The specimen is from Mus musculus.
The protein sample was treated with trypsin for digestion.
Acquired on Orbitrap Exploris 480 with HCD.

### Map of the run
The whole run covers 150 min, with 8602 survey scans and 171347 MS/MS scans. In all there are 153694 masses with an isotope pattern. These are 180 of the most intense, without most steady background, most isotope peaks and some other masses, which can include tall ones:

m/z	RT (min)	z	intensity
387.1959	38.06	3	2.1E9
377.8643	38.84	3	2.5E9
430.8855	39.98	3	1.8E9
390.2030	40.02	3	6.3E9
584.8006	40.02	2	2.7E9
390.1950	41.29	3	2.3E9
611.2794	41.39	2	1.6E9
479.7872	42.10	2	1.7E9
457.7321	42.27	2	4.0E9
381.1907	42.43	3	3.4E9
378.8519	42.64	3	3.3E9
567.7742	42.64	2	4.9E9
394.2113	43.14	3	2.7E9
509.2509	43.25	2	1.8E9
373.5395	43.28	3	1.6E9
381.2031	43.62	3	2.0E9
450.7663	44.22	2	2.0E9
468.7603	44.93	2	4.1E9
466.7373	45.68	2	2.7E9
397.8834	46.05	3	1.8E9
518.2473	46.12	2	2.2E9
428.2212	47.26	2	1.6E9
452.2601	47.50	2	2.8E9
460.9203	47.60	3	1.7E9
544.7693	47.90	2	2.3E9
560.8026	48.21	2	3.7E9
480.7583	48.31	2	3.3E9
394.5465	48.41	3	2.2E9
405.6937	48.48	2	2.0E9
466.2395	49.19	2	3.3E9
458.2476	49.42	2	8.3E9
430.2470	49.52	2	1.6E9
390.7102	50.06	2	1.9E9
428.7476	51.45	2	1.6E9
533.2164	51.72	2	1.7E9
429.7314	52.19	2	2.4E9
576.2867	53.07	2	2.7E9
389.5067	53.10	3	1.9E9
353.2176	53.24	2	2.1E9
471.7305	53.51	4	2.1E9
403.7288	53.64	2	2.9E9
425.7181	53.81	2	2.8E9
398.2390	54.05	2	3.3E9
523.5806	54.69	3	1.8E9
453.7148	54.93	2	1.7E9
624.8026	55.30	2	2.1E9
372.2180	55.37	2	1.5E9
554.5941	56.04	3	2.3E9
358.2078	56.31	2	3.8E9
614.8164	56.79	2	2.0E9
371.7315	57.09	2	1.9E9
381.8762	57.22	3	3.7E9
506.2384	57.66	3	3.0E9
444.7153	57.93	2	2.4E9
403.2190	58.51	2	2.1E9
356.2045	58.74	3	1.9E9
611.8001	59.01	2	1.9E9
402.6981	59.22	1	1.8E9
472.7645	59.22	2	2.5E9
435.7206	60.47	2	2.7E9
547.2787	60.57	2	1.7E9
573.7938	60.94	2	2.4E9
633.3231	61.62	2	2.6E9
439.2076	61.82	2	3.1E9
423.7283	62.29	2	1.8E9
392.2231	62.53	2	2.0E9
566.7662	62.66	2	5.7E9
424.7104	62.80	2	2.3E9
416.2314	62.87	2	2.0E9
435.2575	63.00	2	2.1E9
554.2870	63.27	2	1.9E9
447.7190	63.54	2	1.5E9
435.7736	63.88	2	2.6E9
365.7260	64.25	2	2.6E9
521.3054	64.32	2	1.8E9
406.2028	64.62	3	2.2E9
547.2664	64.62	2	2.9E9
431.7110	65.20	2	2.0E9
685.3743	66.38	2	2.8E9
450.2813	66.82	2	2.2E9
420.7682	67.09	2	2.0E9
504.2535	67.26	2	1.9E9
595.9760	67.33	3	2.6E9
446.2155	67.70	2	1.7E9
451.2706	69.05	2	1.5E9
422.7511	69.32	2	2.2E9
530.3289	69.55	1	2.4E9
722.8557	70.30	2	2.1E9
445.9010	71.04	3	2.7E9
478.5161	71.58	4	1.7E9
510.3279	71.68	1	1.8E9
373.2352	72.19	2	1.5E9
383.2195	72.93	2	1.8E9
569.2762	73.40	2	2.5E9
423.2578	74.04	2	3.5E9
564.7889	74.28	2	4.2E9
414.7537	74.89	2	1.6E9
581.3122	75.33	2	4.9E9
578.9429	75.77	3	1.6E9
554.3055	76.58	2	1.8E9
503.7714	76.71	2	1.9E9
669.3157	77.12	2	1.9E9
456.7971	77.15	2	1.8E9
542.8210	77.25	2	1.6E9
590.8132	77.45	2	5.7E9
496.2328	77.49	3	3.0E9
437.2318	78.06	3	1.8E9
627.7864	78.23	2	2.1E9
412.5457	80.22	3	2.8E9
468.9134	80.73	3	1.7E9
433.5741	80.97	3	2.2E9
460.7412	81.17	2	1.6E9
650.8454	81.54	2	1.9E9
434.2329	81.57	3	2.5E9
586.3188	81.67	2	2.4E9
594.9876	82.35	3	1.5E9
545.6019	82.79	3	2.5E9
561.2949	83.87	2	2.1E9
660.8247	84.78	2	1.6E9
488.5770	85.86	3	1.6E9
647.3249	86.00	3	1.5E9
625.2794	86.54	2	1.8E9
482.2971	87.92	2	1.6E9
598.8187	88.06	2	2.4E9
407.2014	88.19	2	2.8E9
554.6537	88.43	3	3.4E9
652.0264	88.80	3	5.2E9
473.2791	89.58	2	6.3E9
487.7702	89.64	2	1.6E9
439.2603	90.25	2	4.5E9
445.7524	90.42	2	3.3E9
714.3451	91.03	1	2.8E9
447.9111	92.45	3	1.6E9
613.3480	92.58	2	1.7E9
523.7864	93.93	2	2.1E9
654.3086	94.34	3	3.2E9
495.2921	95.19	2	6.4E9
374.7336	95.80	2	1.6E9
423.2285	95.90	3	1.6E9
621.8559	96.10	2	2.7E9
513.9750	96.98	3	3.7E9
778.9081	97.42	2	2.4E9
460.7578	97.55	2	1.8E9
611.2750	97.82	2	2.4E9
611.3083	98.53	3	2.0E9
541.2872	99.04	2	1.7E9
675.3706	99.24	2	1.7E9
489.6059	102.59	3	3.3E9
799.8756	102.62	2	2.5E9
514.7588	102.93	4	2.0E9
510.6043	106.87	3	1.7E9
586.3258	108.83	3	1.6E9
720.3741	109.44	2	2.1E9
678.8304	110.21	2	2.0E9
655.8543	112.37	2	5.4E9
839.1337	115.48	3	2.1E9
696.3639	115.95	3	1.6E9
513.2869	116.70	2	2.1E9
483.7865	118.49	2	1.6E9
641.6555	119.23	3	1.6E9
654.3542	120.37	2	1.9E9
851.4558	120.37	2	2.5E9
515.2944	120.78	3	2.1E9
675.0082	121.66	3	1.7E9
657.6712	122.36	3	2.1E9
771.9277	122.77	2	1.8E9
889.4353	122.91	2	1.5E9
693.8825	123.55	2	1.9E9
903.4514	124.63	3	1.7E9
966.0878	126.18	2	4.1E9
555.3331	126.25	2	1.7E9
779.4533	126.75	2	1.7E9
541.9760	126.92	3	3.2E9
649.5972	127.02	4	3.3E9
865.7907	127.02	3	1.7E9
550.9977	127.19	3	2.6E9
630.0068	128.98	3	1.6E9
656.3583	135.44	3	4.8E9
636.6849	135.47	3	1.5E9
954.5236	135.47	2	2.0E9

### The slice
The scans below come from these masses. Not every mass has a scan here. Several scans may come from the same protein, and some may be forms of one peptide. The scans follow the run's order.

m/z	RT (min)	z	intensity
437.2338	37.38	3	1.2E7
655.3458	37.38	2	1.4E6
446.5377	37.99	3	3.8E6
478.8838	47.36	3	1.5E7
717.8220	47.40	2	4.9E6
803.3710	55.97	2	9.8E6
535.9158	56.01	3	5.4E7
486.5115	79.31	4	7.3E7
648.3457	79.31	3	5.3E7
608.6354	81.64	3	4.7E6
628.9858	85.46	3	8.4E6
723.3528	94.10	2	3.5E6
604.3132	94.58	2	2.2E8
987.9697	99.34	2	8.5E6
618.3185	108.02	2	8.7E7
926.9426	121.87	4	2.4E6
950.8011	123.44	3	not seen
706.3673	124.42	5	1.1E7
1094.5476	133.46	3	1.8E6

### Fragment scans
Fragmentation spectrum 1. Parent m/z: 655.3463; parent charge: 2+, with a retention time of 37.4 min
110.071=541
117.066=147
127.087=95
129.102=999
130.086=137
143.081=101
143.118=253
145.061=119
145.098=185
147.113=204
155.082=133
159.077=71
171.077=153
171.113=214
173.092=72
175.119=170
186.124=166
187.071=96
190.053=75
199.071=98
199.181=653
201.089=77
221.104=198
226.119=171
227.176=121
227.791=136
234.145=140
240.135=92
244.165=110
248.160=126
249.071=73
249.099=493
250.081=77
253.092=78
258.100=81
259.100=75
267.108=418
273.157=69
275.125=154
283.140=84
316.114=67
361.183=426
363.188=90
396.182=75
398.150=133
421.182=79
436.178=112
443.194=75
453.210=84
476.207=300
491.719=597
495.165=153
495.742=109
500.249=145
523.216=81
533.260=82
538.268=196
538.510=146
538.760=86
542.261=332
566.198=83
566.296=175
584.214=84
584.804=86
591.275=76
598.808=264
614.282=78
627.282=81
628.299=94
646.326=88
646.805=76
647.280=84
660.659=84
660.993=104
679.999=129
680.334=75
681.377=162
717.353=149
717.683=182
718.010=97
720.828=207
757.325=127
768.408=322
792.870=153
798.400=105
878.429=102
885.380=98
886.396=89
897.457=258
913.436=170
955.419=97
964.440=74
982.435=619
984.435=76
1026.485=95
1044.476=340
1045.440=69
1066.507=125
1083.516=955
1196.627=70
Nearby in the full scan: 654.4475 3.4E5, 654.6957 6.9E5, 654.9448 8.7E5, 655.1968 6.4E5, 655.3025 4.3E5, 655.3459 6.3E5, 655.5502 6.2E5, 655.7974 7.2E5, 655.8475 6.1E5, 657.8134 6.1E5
Fragment ions: y_1 = 147.113; y_2 = 244.165; y_6 = 681.377; y_7 = 768.408; y_8 = 897.457; y_9 = 1026.485; y_10 = 1083.516; y_10 2+ = 542.261; y_11 2+ = 598.808; b_2 = 227.176; y_1-H2O = 129.102; y_1-NH3 = 130.086; y_10-H2O 2+ = 533.260; a_2 = 199.181; int. GEE = 316.114; imm H = 110.071
Candidates, best first:
1. IIGEESGSHRPK: 0.99
Source protein: Testis-expressed protein 2 (Tex2, Q6ZPJ0)
Apparently also in the isolation window: EHMDAINHDTK, charge 2, m/z 655.79; its peaks: y_2 = 248.160; b_2 = 267.108; y_3 = 363.188; b_3 = 398.150; y_4 = 500.249; b_5 = 584.214; y_8 = 913.436; y_9 = 1044.476

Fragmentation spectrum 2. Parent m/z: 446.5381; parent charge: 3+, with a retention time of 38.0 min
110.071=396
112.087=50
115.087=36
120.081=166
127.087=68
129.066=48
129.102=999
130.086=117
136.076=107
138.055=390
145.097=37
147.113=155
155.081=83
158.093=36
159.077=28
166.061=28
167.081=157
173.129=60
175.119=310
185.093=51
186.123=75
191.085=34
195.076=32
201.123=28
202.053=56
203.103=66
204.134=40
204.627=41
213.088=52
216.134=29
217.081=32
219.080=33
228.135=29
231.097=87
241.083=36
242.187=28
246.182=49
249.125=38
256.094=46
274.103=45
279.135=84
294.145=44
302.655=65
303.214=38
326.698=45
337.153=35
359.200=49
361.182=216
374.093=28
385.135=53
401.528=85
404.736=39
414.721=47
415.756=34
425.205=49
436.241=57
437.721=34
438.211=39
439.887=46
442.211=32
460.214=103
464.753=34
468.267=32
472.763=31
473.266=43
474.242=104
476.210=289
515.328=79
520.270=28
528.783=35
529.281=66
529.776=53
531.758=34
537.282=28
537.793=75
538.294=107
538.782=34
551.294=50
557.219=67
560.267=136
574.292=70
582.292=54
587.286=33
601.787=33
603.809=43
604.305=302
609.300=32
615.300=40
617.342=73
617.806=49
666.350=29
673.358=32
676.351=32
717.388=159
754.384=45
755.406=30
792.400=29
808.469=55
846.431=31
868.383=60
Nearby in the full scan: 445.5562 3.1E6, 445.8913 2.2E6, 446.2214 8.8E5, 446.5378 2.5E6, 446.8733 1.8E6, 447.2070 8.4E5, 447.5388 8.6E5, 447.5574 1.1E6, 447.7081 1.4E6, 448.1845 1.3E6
Fragment ions: y_1 = 175.119; y_3 = 361.182; y_4 = 476.210; y_5 = 604.305; y_5 2+ = 302.655; y_6 = 717.388; y_6 2+ = 359.200; y_7 = 846.431; y_8 2+ = 474.242; y_9 2+ = 531.758; y_10 2+ = 560.267; b_2 = 219.080; y_1-NH3 = 158.093; y_5-NH3 2+ = 294.145; b_2-CH4SO = 155.081; b_6-CH4SO = 557.219; a_2 = 191.085; precursor-CH4SO 3+ = 425.205; int. GDT-H2O = 256.094; int. GDT = 274.103; imm R-NH3 = 112.087
Candidates, best first:
1. AM[Oxidation]GDTEIKDGER: 0.99
Source protein: Coatomer subunit beta' (Copb2, O55029)

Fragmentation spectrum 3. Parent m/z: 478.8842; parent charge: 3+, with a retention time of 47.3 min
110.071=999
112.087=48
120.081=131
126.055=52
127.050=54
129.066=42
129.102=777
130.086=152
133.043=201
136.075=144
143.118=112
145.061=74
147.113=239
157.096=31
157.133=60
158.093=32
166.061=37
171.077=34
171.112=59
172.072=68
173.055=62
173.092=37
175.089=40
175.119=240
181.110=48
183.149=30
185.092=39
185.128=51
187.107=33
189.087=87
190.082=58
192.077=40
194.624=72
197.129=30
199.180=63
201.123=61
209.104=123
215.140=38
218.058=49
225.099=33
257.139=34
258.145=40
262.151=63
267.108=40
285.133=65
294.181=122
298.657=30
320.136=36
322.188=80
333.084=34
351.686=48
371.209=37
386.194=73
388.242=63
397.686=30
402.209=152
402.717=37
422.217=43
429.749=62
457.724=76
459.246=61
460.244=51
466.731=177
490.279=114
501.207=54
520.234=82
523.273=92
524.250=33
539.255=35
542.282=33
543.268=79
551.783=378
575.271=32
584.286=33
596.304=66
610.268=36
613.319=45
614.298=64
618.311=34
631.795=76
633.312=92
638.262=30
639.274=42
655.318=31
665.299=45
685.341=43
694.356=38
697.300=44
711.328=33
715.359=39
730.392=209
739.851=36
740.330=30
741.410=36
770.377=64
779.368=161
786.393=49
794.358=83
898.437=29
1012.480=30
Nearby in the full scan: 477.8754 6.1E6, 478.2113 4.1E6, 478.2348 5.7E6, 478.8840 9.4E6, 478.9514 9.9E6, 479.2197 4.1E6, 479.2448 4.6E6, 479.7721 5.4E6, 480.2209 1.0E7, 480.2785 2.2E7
Fragment ions: y_1 = 175.119; y_3 = 388.242; y_3 2+ = 194.624; y_7 2+ = 351.686; y_8 2+ = 402.209; y_9 2+ = 466.731; y_10 2+ = 523.273; y_11 2+ = 551.783; y_12 2+ = 631.795; b_2 = 173.055; b_3 = 333.084; y_1-NH3 = 158.093; y_5-NH3 = 543.268; y_6-NH3 = 614.298; y_7-NH3 = 685.341; y_9-H2O 2+ = 457.724; a_2 = 145.061; imm R-NH3 = 112.087; imm C(cam) = 133.043
Candidates, best first:
1. DGC[Carbamidomethyl]GLETAAGN[Deamidated]GRR: 0.98
Source protein: Prefoldin subunit 3 (Vbp1, P61759)

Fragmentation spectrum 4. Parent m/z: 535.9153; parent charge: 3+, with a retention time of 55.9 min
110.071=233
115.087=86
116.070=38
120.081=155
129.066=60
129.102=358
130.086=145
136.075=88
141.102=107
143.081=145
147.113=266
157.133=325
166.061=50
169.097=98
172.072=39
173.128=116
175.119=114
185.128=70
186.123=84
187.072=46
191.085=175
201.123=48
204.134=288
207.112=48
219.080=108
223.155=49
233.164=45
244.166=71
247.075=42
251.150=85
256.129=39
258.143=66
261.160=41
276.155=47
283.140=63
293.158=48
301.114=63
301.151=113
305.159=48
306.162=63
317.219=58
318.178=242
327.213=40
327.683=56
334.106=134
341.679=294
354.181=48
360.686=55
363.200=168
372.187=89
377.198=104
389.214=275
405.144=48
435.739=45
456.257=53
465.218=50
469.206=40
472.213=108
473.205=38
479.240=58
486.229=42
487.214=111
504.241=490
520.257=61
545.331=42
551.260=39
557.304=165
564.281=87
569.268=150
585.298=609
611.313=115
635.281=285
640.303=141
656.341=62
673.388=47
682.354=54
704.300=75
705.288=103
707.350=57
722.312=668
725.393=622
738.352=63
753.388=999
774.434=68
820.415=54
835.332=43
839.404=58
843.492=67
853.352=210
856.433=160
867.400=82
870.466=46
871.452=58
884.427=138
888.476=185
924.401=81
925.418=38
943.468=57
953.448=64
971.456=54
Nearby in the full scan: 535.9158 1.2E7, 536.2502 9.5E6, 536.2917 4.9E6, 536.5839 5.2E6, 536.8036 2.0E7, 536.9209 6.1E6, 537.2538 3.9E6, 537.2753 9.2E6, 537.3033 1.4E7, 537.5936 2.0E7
Fragment ions: y_1 = 147.113; y_2 = 204.134; y_3 = 318.178; y_4 = 389.214; y_5 = 504.241; y_6 = 635.281; y_7 = 722.312; y_8 = 853.352; b_3 = 327.213; b_4 = 456.257; b_5 = 585.298; b_6 = 682.354; b_6 2+ = 341.679; b_7 = 753.388; b_7 2+ = 377.198; b_8 = 884.427; b_9 = 971.456; b_9 2+ = 486.229; y_1-H2O = 129.102; y_1-NH3 = 130.086; y_2-H2O = 186.123; y_3-NH3 = 301.151; y_4-NH3 = 372.187; y_5-NH3 = 487.214; y_7-H2O = 704.300; y_7-NH3 = 705.288; b_8-NH3 = 867.400; b_9-H2O = 953.448; a_5 = 557.304; a_7 = 725.393; a_8 = 856.433; a_9 = 943.468; int. PA-CO = 141.102; int. PA = 169.097; int. NG = 172.072; int. DA = 187.072; int. MS-CO = 191.085; int. MS = 219.080; int. MD = 247.075; int. DAN = 301.114; int. SMD = 334.106; int. SMDA = 405.144; int. GREE = 472.213
Candidates, best first:
1. LGREEPAMSMDANGK: 0.99
Source protein: Coatomer subunit beta' (Copb2, O55029)

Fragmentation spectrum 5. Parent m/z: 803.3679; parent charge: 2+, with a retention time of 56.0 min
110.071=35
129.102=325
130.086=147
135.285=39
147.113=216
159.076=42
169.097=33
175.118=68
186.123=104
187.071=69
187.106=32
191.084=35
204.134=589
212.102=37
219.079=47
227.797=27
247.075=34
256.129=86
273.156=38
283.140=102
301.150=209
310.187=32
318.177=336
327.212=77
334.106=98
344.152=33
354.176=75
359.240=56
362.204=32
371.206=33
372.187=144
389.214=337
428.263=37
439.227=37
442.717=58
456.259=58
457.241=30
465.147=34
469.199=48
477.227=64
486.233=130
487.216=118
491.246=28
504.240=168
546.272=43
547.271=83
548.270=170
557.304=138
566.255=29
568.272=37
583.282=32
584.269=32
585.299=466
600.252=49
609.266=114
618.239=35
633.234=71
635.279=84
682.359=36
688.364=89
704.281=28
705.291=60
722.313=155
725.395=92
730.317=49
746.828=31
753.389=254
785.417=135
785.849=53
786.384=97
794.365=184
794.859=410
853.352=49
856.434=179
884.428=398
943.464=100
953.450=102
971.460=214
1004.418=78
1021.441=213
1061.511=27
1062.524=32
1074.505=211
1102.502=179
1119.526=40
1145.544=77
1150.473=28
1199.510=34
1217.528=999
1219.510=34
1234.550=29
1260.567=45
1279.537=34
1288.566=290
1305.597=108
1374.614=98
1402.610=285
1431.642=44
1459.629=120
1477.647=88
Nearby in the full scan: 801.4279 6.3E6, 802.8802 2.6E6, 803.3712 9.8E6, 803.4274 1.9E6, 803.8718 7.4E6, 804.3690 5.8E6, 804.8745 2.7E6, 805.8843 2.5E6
The same neutral mass as scan 4, at another charge and at about the same time. Recurring here: that scan's y_1, y_2, y_3, y_4, y_5, y_6, y_7 and y_8.
Fragment ions: y_1 = 147.113; y_2 = 204.134; y_3 = 318.177; y_4 = 389.214; y_5 = 504.240; y_6 = 635.279; y_7 = 722.313; y_8 = 853.352; y_10 = 1021.441; y_12 = 1279.537; y_14 2+ = 746.828; b_3 = 327.212; b_4 = 456.259; b_5 = 585.299; b_7 = 753.389; b_8 = 884.428; b_8 2+ = 442.717; b_9 = 971.460; b_9 2+ = 486.233; b_10 = 1102.502; b_11 = 1217.528; b_11 2+ = 609.266; b_12 = 1288.566; b_13 = 1402.610; b_14 = 1459.629; b_14 2+ = 730.317; y_1-H2O = 129.102; y_1-NH3 = 130.086; y_2-H2O = 186.123; y_2-NH3 = 187.106; y_3-NH3 = 301.150; y_4-H2O = 371.206; y_4-NH3 = 372.187; y_5-NH3 = 487.216; y_7-NH3 = 705.291; y_10-NH3 = 1004.418; b_3-NH3 = 310.187; b_4-NH3 = 439.227; b_5-NH3 = 568.272; b_9-H2O = 953.450; b_9-H2O 2+ = 477.227; b_11-H2O = 1199.510; a_4 = 428.263; a_5 = 557.304; a_7 = 725.395; a_8 = 856.434; a_9 = 943.464; a_10 = 1074.505; a_12 = 1260.567; a_13 = 1374.614; a_14 = 1431.642; precursor-H2O 2+ = 794.365; precursor-NH3 2+ = 794.859; int. DA-CO = 159.076; int. PA = 169.097; int. DA = 187.071; int. MS-CO = 191.084; int. MS = 219.079; int. MD = 247.075; int. SMD = 334.106; int. MSMD = 465.147; int. PAMSMD = 633.234
Candidates, best first:
1. LGREEPAMSMDANGK: 0.99
Source protein: Coatomer subunit beta' (Copb2, O55029)

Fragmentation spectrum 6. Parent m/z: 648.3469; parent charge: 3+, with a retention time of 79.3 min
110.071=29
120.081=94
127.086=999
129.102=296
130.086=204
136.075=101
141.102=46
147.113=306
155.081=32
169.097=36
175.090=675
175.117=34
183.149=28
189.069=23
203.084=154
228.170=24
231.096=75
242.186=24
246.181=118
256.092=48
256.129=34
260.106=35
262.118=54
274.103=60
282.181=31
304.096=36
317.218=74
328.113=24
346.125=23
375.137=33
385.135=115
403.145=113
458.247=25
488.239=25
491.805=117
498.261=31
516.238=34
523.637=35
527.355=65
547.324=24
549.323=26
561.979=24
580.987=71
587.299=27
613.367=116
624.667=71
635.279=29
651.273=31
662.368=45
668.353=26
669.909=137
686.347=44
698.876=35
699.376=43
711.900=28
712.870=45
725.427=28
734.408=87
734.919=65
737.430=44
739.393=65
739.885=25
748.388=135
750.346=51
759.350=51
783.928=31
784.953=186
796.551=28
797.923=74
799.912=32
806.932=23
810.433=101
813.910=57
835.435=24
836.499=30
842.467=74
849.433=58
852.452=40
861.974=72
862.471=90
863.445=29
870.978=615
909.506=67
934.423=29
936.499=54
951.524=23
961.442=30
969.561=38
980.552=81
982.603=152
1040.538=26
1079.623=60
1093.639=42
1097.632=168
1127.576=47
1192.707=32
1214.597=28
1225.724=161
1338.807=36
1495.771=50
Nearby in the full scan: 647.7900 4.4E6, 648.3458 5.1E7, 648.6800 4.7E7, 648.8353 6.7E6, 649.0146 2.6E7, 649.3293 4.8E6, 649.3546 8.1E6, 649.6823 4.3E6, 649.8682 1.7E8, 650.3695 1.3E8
Fragment ions: y_1 = 147.113; y_2 = 246.181; y_3 = 317.218; y_5 = 527.355; y_9 = 982.603; y_9 2+ = 491.805; y_10 = 1097.632; y_10 2+ = 549.323; y_11 = 1225.724; y_11 2+ = 613.367; y_12 = 1338.807; y_12 2+ = 669.909; y_14 2+ = 784.953; y_15 2+ = 842.467; y_15 3+ = 561.979; y_16 2+ = 870.978; y_16 3+ = 580.987; y_17 2+ = 936.499; y_17 3+ = 624.667; b_2 = 203.084; b_3 = 260.106; b_4 = 375.137; b_15 2+ = 813.910; b_16 2+ = 849.433; y_1-H2O = 129.102; y_1-NH3 = 130.086; y_2-H2O = 228.170; y_10-H2O = 1079.623; y_13-H2O 2+ = 725.427; y_16-H2O 2+ = 861.974; y_16-NH3 2+ = 862.471; a_2 = 175.090; int. MG = 189.069; int. TE = 231.096; int. IK = 242.186; int. GDT-H2O = 256.092; int. GDT = 274.103; int. PLA = 282.181; int. MGD = 304.096; int. DTE-H2O = 328.113; int. DTE = 346.125; int. GDTE = 403.145
Candidates, best first:
1. AMGDTEIKDGERLPLAVK: 0.99
Source protein: Coatomer subunit beta' (Copb2, O55029)

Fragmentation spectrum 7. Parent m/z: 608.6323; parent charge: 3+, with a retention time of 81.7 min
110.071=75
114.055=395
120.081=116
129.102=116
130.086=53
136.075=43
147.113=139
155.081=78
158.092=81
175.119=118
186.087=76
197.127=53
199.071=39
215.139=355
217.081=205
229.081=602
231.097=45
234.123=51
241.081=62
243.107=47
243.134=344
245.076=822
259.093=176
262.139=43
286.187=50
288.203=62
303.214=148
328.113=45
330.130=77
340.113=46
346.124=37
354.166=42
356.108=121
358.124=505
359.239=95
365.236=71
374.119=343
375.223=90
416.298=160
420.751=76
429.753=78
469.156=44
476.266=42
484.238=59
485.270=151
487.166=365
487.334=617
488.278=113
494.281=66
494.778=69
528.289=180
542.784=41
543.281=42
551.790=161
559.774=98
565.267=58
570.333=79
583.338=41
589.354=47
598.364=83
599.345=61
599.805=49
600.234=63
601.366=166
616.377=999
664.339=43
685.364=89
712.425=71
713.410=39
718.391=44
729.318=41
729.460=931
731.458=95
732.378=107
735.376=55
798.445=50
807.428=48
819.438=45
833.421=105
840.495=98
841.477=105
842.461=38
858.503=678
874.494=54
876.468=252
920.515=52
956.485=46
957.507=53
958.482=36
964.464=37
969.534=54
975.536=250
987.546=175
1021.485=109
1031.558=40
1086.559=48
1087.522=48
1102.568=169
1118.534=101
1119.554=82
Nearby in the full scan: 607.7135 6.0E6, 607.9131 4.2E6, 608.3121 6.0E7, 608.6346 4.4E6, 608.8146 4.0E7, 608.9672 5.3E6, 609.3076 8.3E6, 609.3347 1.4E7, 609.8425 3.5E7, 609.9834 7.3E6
Fragment ions: y_1 = 175.119; y_2 = 288.203; y_5 = 570.333; y_6 = 685.364; y_7 = 798.445; y_8 = 958.482; b_5 = 565.267; b_6 = 664.339; b_7 = 735.376; y_1-NH3 = 158.092; imm H = 110.071
Candidates, best first:
1. IHDQAVAMC[Carbamidomethyl]LDGQPLR: 0.90
Source protein: Neuroblastoma amplified sequence (Nbas, E9Q411)

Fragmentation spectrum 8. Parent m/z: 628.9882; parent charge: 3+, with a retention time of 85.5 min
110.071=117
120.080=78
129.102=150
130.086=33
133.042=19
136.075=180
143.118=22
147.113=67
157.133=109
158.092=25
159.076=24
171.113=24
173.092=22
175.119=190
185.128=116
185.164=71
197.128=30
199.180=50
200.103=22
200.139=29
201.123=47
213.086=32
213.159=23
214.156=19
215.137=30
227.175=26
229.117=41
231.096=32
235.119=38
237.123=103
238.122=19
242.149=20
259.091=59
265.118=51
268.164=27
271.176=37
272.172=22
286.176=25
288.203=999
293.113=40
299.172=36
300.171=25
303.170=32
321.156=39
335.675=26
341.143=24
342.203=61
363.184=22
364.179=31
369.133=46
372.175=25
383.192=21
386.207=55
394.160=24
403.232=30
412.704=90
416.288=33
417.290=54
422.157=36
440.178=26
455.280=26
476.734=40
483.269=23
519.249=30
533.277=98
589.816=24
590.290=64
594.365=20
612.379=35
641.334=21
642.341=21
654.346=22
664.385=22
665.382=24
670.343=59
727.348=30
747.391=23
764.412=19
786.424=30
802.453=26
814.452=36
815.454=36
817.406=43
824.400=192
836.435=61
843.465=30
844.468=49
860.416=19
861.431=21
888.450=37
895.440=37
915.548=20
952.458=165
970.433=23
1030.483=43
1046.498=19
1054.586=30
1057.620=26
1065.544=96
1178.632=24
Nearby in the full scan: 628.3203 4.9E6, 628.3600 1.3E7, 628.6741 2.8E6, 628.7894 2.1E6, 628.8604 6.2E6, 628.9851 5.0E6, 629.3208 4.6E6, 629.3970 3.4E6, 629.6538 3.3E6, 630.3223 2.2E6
Fragment ions: y_1 = 175.119; y_4 = 519.249; y_5 = 590.290; y_6 = 727.348; y_6 2+ = 364.179; y_7 = 824.400; y_7 2+ = 412.704; y_8 = 895.440; y_9 = 952.458; y_9 2+ = 476.734; y_10 = 1065.544; y_10 2+ = 533.277; y_11 = 1178.632; y_11 2+ = 589.816; b_2 = 185.128; b_3 = 286.176; y_1-NH3 = 158.092; b_3-H2O = 268.164; a_2 = 157.133; int. LGA = 242.149; int. EEI = 372.175; int. TYE = 394.160; int. YEE = 422.157; imm H = 110.071; imm Y = 136.075
Candidates, best first:
1. LATYEEILGAPHASEQR: 0.99
Source protein: Neuroblastoma amplified sequence (Nbas, E9Q411)

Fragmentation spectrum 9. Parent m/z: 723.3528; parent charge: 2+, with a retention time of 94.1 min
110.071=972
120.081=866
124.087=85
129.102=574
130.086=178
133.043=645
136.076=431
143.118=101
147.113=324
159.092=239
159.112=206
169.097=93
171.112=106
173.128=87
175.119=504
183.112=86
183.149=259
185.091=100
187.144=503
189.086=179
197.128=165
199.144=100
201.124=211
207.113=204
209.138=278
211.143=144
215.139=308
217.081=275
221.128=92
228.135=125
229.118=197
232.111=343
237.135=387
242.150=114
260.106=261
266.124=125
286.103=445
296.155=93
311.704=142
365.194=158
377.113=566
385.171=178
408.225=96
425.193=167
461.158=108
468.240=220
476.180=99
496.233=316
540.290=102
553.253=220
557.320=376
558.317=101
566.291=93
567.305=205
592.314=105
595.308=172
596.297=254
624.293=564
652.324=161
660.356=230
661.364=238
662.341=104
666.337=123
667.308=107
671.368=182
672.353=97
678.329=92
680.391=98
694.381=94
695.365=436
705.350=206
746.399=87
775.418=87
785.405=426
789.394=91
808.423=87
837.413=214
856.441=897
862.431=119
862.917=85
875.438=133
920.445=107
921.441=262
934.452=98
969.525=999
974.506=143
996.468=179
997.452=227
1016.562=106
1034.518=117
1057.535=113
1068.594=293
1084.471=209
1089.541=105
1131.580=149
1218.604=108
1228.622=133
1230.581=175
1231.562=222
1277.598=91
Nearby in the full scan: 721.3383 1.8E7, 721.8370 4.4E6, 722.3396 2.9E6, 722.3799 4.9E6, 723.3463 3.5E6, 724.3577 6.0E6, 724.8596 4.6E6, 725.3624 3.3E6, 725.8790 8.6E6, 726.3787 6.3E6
Fragment ions: y_1 = 175.119; y_4 = 557.320; y_5 = 671.368; y_6 = 785.405; y_7 = 856.441; y_8 = 969.525; y_9 = 1068.594; y_10 = 1228.622; b_2 = 217.081; b_3 = 377.113; b_4 = 476.180; y_4-NH3 = 540.290; a_2 = 189.086; imm C(cam) = 133.043; imm W = 159.092
Candidates, best first:
1. SEC[Carbamidomethyl]VLANNPWVR with an M+1 precursor: 0.99
Source protein: Neuroblastoma amplified sequence (Nbas, E9Q411)

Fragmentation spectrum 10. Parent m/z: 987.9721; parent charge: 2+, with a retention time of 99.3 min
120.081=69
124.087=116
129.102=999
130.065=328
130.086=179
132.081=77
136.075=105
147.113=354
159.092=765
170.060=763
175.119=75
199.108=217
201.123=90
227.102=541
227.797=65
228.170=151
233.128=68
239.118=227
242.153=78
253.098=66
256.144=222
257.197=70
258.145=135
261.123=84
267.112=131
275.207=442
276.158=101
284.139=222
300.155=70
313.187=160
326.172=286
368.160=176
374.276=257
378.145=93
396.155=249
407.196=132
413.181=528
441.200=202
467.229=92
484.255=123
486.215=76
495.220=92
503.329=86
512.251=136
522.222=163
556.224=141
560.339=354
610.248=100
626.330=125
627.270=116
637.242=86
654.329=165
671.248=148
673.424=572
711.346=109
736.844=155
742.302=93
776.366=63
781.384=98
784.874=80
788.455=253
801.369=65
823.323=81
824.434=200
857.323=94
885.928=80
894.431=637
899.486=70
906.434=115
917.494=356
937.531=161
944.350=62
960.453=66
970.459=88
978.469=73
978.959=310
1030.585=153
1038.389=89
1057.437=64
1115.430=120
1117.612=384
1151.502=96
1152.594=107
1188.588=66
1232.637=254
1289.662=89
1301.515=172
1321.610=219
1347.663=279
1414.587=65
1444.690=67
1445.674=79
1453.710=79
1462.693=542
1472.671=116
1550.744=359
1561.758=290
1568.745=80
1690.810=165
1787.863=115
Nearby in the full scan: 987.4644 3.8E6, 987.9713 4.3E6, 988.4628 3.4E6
Fragment ions: none made
Candidates, best first: no reliable match

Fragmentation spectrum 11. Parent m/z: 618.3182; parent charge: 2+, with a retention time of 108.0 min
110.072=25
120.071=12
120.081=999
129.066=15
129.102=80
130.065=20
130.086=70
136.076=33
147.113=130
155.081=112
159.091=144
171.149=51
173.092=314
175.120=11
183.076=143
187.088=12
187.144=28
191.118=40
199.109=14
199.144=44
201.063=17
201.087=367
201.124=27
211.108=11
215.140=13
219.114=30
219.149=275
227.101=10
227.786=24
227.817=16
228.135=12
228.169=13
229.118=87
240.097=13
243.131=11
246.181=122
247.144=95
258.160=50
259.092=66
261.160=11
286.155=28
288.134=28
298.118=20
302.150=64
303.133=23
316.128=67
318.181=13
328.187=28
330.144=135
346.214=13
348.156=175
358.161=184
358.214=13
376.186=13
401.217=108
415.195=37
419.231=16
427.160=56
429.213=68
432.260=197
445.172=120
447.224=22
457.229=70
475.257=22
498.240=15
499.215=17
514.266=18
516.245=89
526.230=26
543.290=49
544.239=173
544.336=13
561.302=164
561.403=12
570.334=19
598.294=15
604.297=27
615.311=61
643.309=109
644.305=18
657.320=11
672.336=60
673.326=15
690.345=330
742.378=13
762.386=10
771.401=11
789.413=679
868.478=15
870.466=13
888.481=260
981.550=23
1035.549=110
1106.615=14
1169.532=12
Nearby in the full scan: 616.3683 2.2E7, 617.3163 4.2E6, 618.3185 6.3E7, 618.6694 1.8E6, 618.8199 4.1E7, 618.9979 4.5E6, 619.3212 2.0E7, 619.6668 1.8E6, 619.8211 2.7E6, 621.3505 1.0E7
Fragment ions: y_1 = 147.113; y_2 = 246.181; y_3 = 432.260; y_4 = 561.302; y_5 = 690.345; y_6 = 789.413; y_7 = 888.481; y_8 = 1035.549; b_2 = 201.087; b_3 = 348.156; b_4 = 447.224; y_1-H2O = 129.102; y_1-NH3 = 130.086; y_2-H2O = 228.169; y_4-H2O = 543.290; y_5-H2O = 672.336; y_6-H2O = 771.401; y_7-H2O = 870.466; b_2-H2O = 183.076; b_3-H2O = 330.144; b_4-H2O = 429.213; b_6-H2O = 657.320; a_2 = 173.092; a_4 = 419.231; int. VV-CO = 171.149; int. AF-CO = 191.118; int. VV = 199.144; int. VE-CO = 201.124; int. VE-H2O = 211.108; int. AF = 219.114; int. FV-CO = 219.149; int. VE = 229.118; int. FV = 247.144; int. WV-CO = 258.160; int. EE = 259.092; int. WV = 286.155; int. EW-CO = 288.134; int. EW-H2O = 298.118; int. EW = 316.128; int. AFV = 318.181; int. VVE = 328.187; int. FVV = 346.214; int. VEE = 358.161; int. EWV = 415.195; int. EEW-H2O = 427.160; int. EEW = 445.172; int. VVEE = 457.229; int. FVVE = 475.257; int. VEEW = 544.239; imm F = 120.081; imm W = 159.091
Candidates, best first:
1. EAFVVEEWVK: 0.99
Source protein: Coatomer subunit beta' (Copb2, O55029)

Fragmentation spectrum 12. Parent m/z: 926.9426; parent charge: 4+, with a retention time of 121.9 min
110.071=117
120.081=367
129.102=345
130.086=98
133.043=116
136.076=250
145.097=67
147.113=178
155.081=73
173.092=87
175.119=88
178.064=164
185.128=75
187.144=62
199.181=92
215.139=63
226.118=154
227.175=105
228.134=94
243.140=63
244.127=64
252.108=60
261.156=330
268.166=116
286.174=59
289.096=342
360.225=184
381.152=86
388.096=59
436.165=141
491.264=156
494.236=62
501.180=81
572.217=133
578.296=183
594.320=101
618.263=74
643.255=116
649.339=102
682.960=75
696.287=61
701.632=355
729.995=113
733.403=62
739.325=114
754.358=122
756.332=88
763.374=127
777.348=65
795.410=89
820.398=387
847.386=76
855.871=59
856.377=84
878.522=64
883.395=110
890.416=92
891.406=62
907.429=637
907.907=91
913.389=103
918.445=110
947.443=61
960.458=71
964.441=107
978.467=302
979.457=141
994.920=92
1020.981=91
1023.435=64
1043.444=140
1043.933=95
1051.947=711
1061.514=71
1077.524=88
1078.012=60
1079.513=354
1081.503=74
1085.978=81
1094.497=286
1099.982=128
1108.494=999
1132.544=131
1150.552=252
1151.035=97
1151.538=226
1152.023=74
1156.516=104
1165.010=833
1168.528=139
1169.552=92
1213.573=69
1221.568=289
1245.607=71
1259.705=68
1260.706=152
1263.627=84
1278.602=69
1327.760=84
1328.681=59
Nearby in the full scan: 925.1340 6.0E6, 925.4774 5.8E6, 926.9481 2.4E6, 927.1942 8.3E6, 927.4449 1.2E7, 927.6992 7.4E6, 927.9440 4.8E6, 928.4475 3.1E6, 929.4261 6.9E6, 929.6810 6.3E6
Fragment ions: y_1 = 147.113; y_2 = 261.156; y_3 = 360.225; y_4 = 491.264; y_5 = 578.296; y_6 = 649.339; y_7 = 763.374; y_8 = 820.398; y_9 = 907.429; y_10 = 978.467; y_11 = 1079.513; y_12 = 1150.552; y_13 = 1263.627; b_2 = 289.096; b_3 = 436.165; b_12 2+ = 756.332; b_14 2+ = 855.871; b_15 2+ = 913.389; b_16 2+ = 994.920; b_17 2+ = 1023.435; b_18 2+ = 1051.947; b_18 3+ = 701.632; b_19 2+ = 1108.494; b_19 3+ = 739.325; b_21 2+ = 1221.568; y_1-H2O = 129.102; y_1-NH3 = 130.086; y_2-NH3 = 244.127; y_10-H2O = 960.458; y_12-H2O = 1132.544; b_19-NH3 2+ = 1099.982; b_20-NH3 2+ = 1156.516; a_1 = 133.043; int. AT-CO = 145.097; int. AT-H2O = 155.081; int. AT = 173.092; int. LA = 185.128; int. LL-CO = 199.181; int. LL = 227.175; int. GGL = 228.134; int. LAT-H2O = 268.166; int. LAT = 286.174; imm H = 110.071; imm F = 120.081; imm Y = 136.076; b_14 2+ 13C = 856.377
Candidates, best first:
1. C[Carbamidomethyl]QFSLAQEC[Carbamidomethyl]LHHAQDYGGLLLLATASGNASMVNK: 0.99
Source protein: Coatomer subunit beta' (Copb2, O55029)

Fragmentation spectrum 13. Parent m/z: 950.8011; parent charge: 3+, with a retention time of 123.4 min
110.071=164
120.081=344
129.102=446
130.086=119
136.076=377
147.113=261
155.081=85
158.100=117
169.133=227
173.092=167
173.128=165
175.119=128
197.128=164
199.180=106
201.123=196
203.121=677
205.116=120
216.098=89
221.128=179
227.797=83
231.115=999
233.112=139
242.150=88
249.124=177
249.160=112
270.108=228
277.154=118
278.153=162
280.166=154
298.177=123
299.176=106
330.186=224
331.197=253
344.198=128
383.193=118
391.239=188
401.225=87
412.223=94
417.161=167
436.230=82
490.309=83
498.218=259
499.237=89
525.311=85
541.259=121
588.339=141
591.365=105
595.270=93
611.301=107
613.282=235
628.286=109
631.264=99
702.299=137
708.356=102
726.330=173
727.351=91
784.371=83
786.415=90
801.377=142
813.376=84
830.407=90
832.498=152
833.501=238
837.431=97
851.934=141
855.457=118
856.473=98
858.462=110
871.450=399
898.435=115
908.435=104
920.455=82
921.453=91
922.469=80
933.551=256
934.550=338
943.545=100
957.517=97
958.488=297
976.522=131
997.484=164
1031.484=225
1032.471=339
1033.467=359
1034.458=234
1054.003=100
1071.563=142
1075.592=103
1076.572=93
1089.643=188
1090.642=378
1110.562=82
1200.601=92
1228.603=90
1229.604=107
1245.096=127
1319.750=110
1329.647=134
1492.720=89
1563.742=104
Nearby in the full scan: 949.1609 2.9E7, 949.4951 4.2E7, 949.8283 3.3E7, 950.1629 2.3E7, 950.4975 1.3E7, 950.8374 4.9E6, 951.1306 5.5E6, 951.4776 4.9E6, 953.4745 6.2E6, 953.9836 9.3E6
Fragment ions: y_1 = 147.113; y_3 = 331.197; y_5 = 588.339; y_8 = 871.450; y_8 2+ = 436.230; y_9 = 958.488; y_10 = 1071.563; y_11 = 1200.601; y_12 = 1329.647; y_13 = 1492.720; y_14 = 1563.742; y_19 2+ = 1054.003; y_20 2+ = 1110.562; y_23 2+ = 1245.096; b_2 = 249.124; y_1-H2O = 129.102; y_1-NH3 = 130.086; y_15-NH3 2+ = 830.407; b_2-H2O = 231.115; b_3-H2O = 344.198; a_2 = 221.128; int. PGD = 270.108; int. LSP-H2O = 280.166; int. LSP = 298.177; int. LPGD = 383.193; int. PGDID = 498.218; int. PADKE = 541.259; int. PGDIDI = 611.301; imm F = 120.081; imm Y = 136.076
Candidates, best first:
1. FTLPGDIDIDSIAYEELSPADKEPSK: 0.99
Source protein: Neuroblastoma amplified sequence (Nbas, E9Q411)

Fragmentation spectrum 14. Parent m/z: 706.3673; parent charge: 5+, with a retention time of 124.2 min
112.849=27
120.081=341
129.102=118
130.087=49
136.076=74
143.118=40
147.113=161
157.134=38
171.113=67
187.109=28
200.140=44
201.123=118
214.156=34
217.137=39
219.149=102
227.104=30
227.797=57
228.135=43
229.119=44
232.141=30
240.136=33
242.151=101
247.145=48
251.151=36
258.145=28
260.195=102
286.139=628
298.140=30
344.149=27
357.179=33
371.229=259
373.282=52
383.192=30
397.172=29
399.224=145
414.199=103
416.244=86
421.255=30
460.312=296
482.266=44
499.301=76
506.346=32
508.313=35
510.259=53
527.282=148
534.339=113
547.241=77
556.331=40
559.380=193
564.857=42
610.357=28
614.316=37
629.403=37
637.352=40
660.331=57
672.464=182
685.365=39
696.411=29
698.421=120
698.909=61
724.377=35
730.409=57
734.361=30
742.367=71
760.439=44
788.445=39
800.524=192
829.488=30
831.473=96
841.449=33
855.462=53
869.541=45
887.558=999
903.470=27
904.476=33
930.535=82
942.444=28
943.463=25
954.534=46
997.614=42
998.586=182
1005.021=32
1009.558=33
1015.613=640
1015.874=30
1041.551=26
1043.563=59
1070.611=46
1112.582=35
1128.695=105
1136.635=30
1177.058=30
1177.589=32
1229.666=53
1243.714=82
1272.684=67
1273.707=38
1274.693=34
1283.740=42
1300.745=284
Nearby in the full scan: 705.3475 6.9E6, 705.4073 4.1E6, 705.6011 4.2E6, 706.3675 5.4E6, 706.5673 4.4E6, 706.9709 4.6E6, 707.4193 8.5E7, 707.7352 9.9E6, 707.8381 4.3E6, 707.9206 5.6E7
Fragment ions: y_1 = 147.113; y_12 = 1272.684; y_18 2+ = 1005.021; b_2 = 251.151; b_4 = 421.255; b_5 = 534.339; b_7 = 760.439; b_8 = 831.473; b_8 2+ = 416.244; b_9 = 930.535; y_1-H2O = 129.102; y_1-NH3 = 130.087; a_5 = 506.346; imm F = 120.081
Candidates, best first:
1. LHLGIPEAVFVEDVDSFMKQPGNETADTVLKK: 0.90
Source protein: Prefoldin subunit 3 (Vbp1, P61759)

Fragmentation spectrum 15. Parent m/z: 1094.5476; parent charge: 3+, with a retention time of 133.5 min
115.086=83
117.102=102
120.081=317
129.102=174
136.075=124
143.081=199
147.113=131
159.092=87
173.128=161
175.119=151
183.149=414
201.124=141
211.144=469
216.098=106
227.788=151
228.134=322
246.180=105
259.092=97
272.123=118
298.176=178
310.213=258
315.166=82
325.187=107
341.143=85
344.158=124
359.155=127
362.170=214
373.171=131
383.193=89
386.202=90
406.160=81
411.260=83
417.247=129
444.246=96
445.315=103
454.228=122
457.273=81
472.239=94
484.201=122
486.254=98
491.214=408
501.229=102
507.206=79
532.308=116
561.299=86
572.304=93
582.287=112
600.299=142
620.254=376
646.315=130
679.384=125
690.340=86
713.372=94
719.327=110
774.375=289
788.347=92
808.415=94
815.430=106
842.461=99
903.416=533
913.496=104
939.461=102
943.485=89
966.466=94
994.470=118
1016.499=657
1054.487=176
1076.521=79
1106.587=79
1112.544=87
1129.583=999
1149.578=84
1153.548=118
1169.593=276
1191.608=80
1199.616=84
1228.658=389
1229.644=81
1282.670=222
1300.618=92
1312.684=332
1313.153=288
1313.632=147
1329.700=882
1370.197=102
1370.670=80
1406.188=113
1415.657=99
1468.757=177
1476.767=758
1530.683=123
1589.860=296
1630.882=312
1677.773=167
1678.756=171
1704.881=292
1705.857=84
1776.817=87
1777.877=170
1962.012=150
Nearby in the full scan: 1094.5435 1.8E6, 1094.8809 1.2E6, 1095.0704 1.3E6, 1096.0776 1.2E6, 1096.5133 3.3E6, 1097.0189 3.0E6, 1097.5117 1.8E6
Relative to scan 11, this peptide measures about 2046.00 Da heavier. The peaks in common include scan 11's y_1, y_2, y_4 and y_5.
Fragment ions: y_1 = 147.113; y_2 = 246.180; y_4 = 561.299; y_5 = 690.340; y_9 = 1106.587; y_14 = 1630.882; b_2 = 143.081; b_3 = 272.123; b_4 = 359.155; b_5 = 472.239; y_1-H2O = 129.102; y_6-H2O 2+ = 386.202; b_4-H2O = 341.143; b_5-H2O = 454.228; a_2 = 115.086; a_5 = 444.246; imm F = 120.081; imm Y = 136.075; imm W = 159.092
Candidates, best first:
1. AAESLADPTEYENLFPGLKEAFVVEEWVK: 0.90
Source protein: Coatomer subunit beta' (Copb2, O55029)
Apparently also in the isolation window: SLPIVFDDFVDMEFGTGAVK, charge 2, m/z 1094.03; its peaks: b_2 = 201.124; b_3 = 298.176; b_4 = 411.260; y_6 = 532.308; y_8 = 808.415; y_9 = 939.461; y_10 = 1054.487; y_11 = 1153.548; y_12 = 1300.618; y_13 = 1415.657; y_14 = 1530.683; y_16 = 1776.817

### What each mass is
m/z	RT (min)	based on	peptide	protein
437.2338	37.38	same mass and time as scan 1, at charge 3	IIGEESGSHRPK	Tex2
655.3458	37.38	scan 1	IIGEESGSHRPK	Tex2
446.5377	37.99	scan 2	AM[Oxidation]GDTEIKDGER	Copb2
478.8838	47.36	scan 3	DGC[Carbamidomethyl]GLETAAGN[Deamidated]GRR	Vbp1
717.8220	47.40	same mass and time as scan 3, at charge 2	DGC[Carbamidomethyl]GLETAAGN[Deamidated]GRR	Vbp1
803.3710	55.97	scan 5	LGREEPAMSMDANGK	Copb2
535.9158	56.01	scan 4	LGREEPAMSMDANGK	Copb2
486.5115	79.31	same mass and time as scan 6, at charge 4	AMGDTEIKDGERLPLAVK	Copb2
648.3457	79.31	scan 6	AMGDTEIKDGERLPLAVK	Copb2
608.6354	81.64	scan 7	IHDQAVAMC[Carbamidomethyl]LDGQPLR	Nbas
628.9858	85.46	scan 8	LATYEEILGAPHASEQR	Nbas
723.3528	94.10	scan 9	SEC[Carbamidomethyl]VLANNPWVR with an M+1 precursor	Nbas
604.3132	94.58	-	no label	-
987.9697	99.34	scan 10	no label	-
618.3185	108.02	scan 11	EAFVVEEWVK	Copb2
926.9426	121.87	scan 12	C[Carbamidomethyl]QFSLAQEC[Carbamidomethyl]LHHAQDYGGLLLLATASGNASMVNK	Copb2
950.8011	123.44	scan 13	FTLPGDIDIDSIAYEELSPADKEPSK	Nbas
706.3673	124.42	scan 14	LHLGIPEAVFVEDVDSFMKQPGNETADTVLKK	Vbp1
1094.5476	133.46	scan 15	AAESLADPTEYENLFPGLKEAFVVEEWVK	Copb2

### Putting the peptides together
- Scans 2, 4, 5, 6, 11, 12 and 15: 6 peptides of Coatomer subunit beta' (Copb2, O55029). These scans cover residues 299-313, 329-346, 681-714 and 784-812 of its 905 residues.
- Scans 3 and 14: 2 peptides of Prefoldin subunit 3 (Vbp1, P61759). These scans cover residues 6-51 of its 196 residues.
- Scans 7, 8, 9 and 13: 4 peptides of Neuroblastoma amplified sequence (Nbas, E9Q411). These scans cover residues 626-651, 694-710, 1986-2001 and 2173-2184 of its 2356 residues.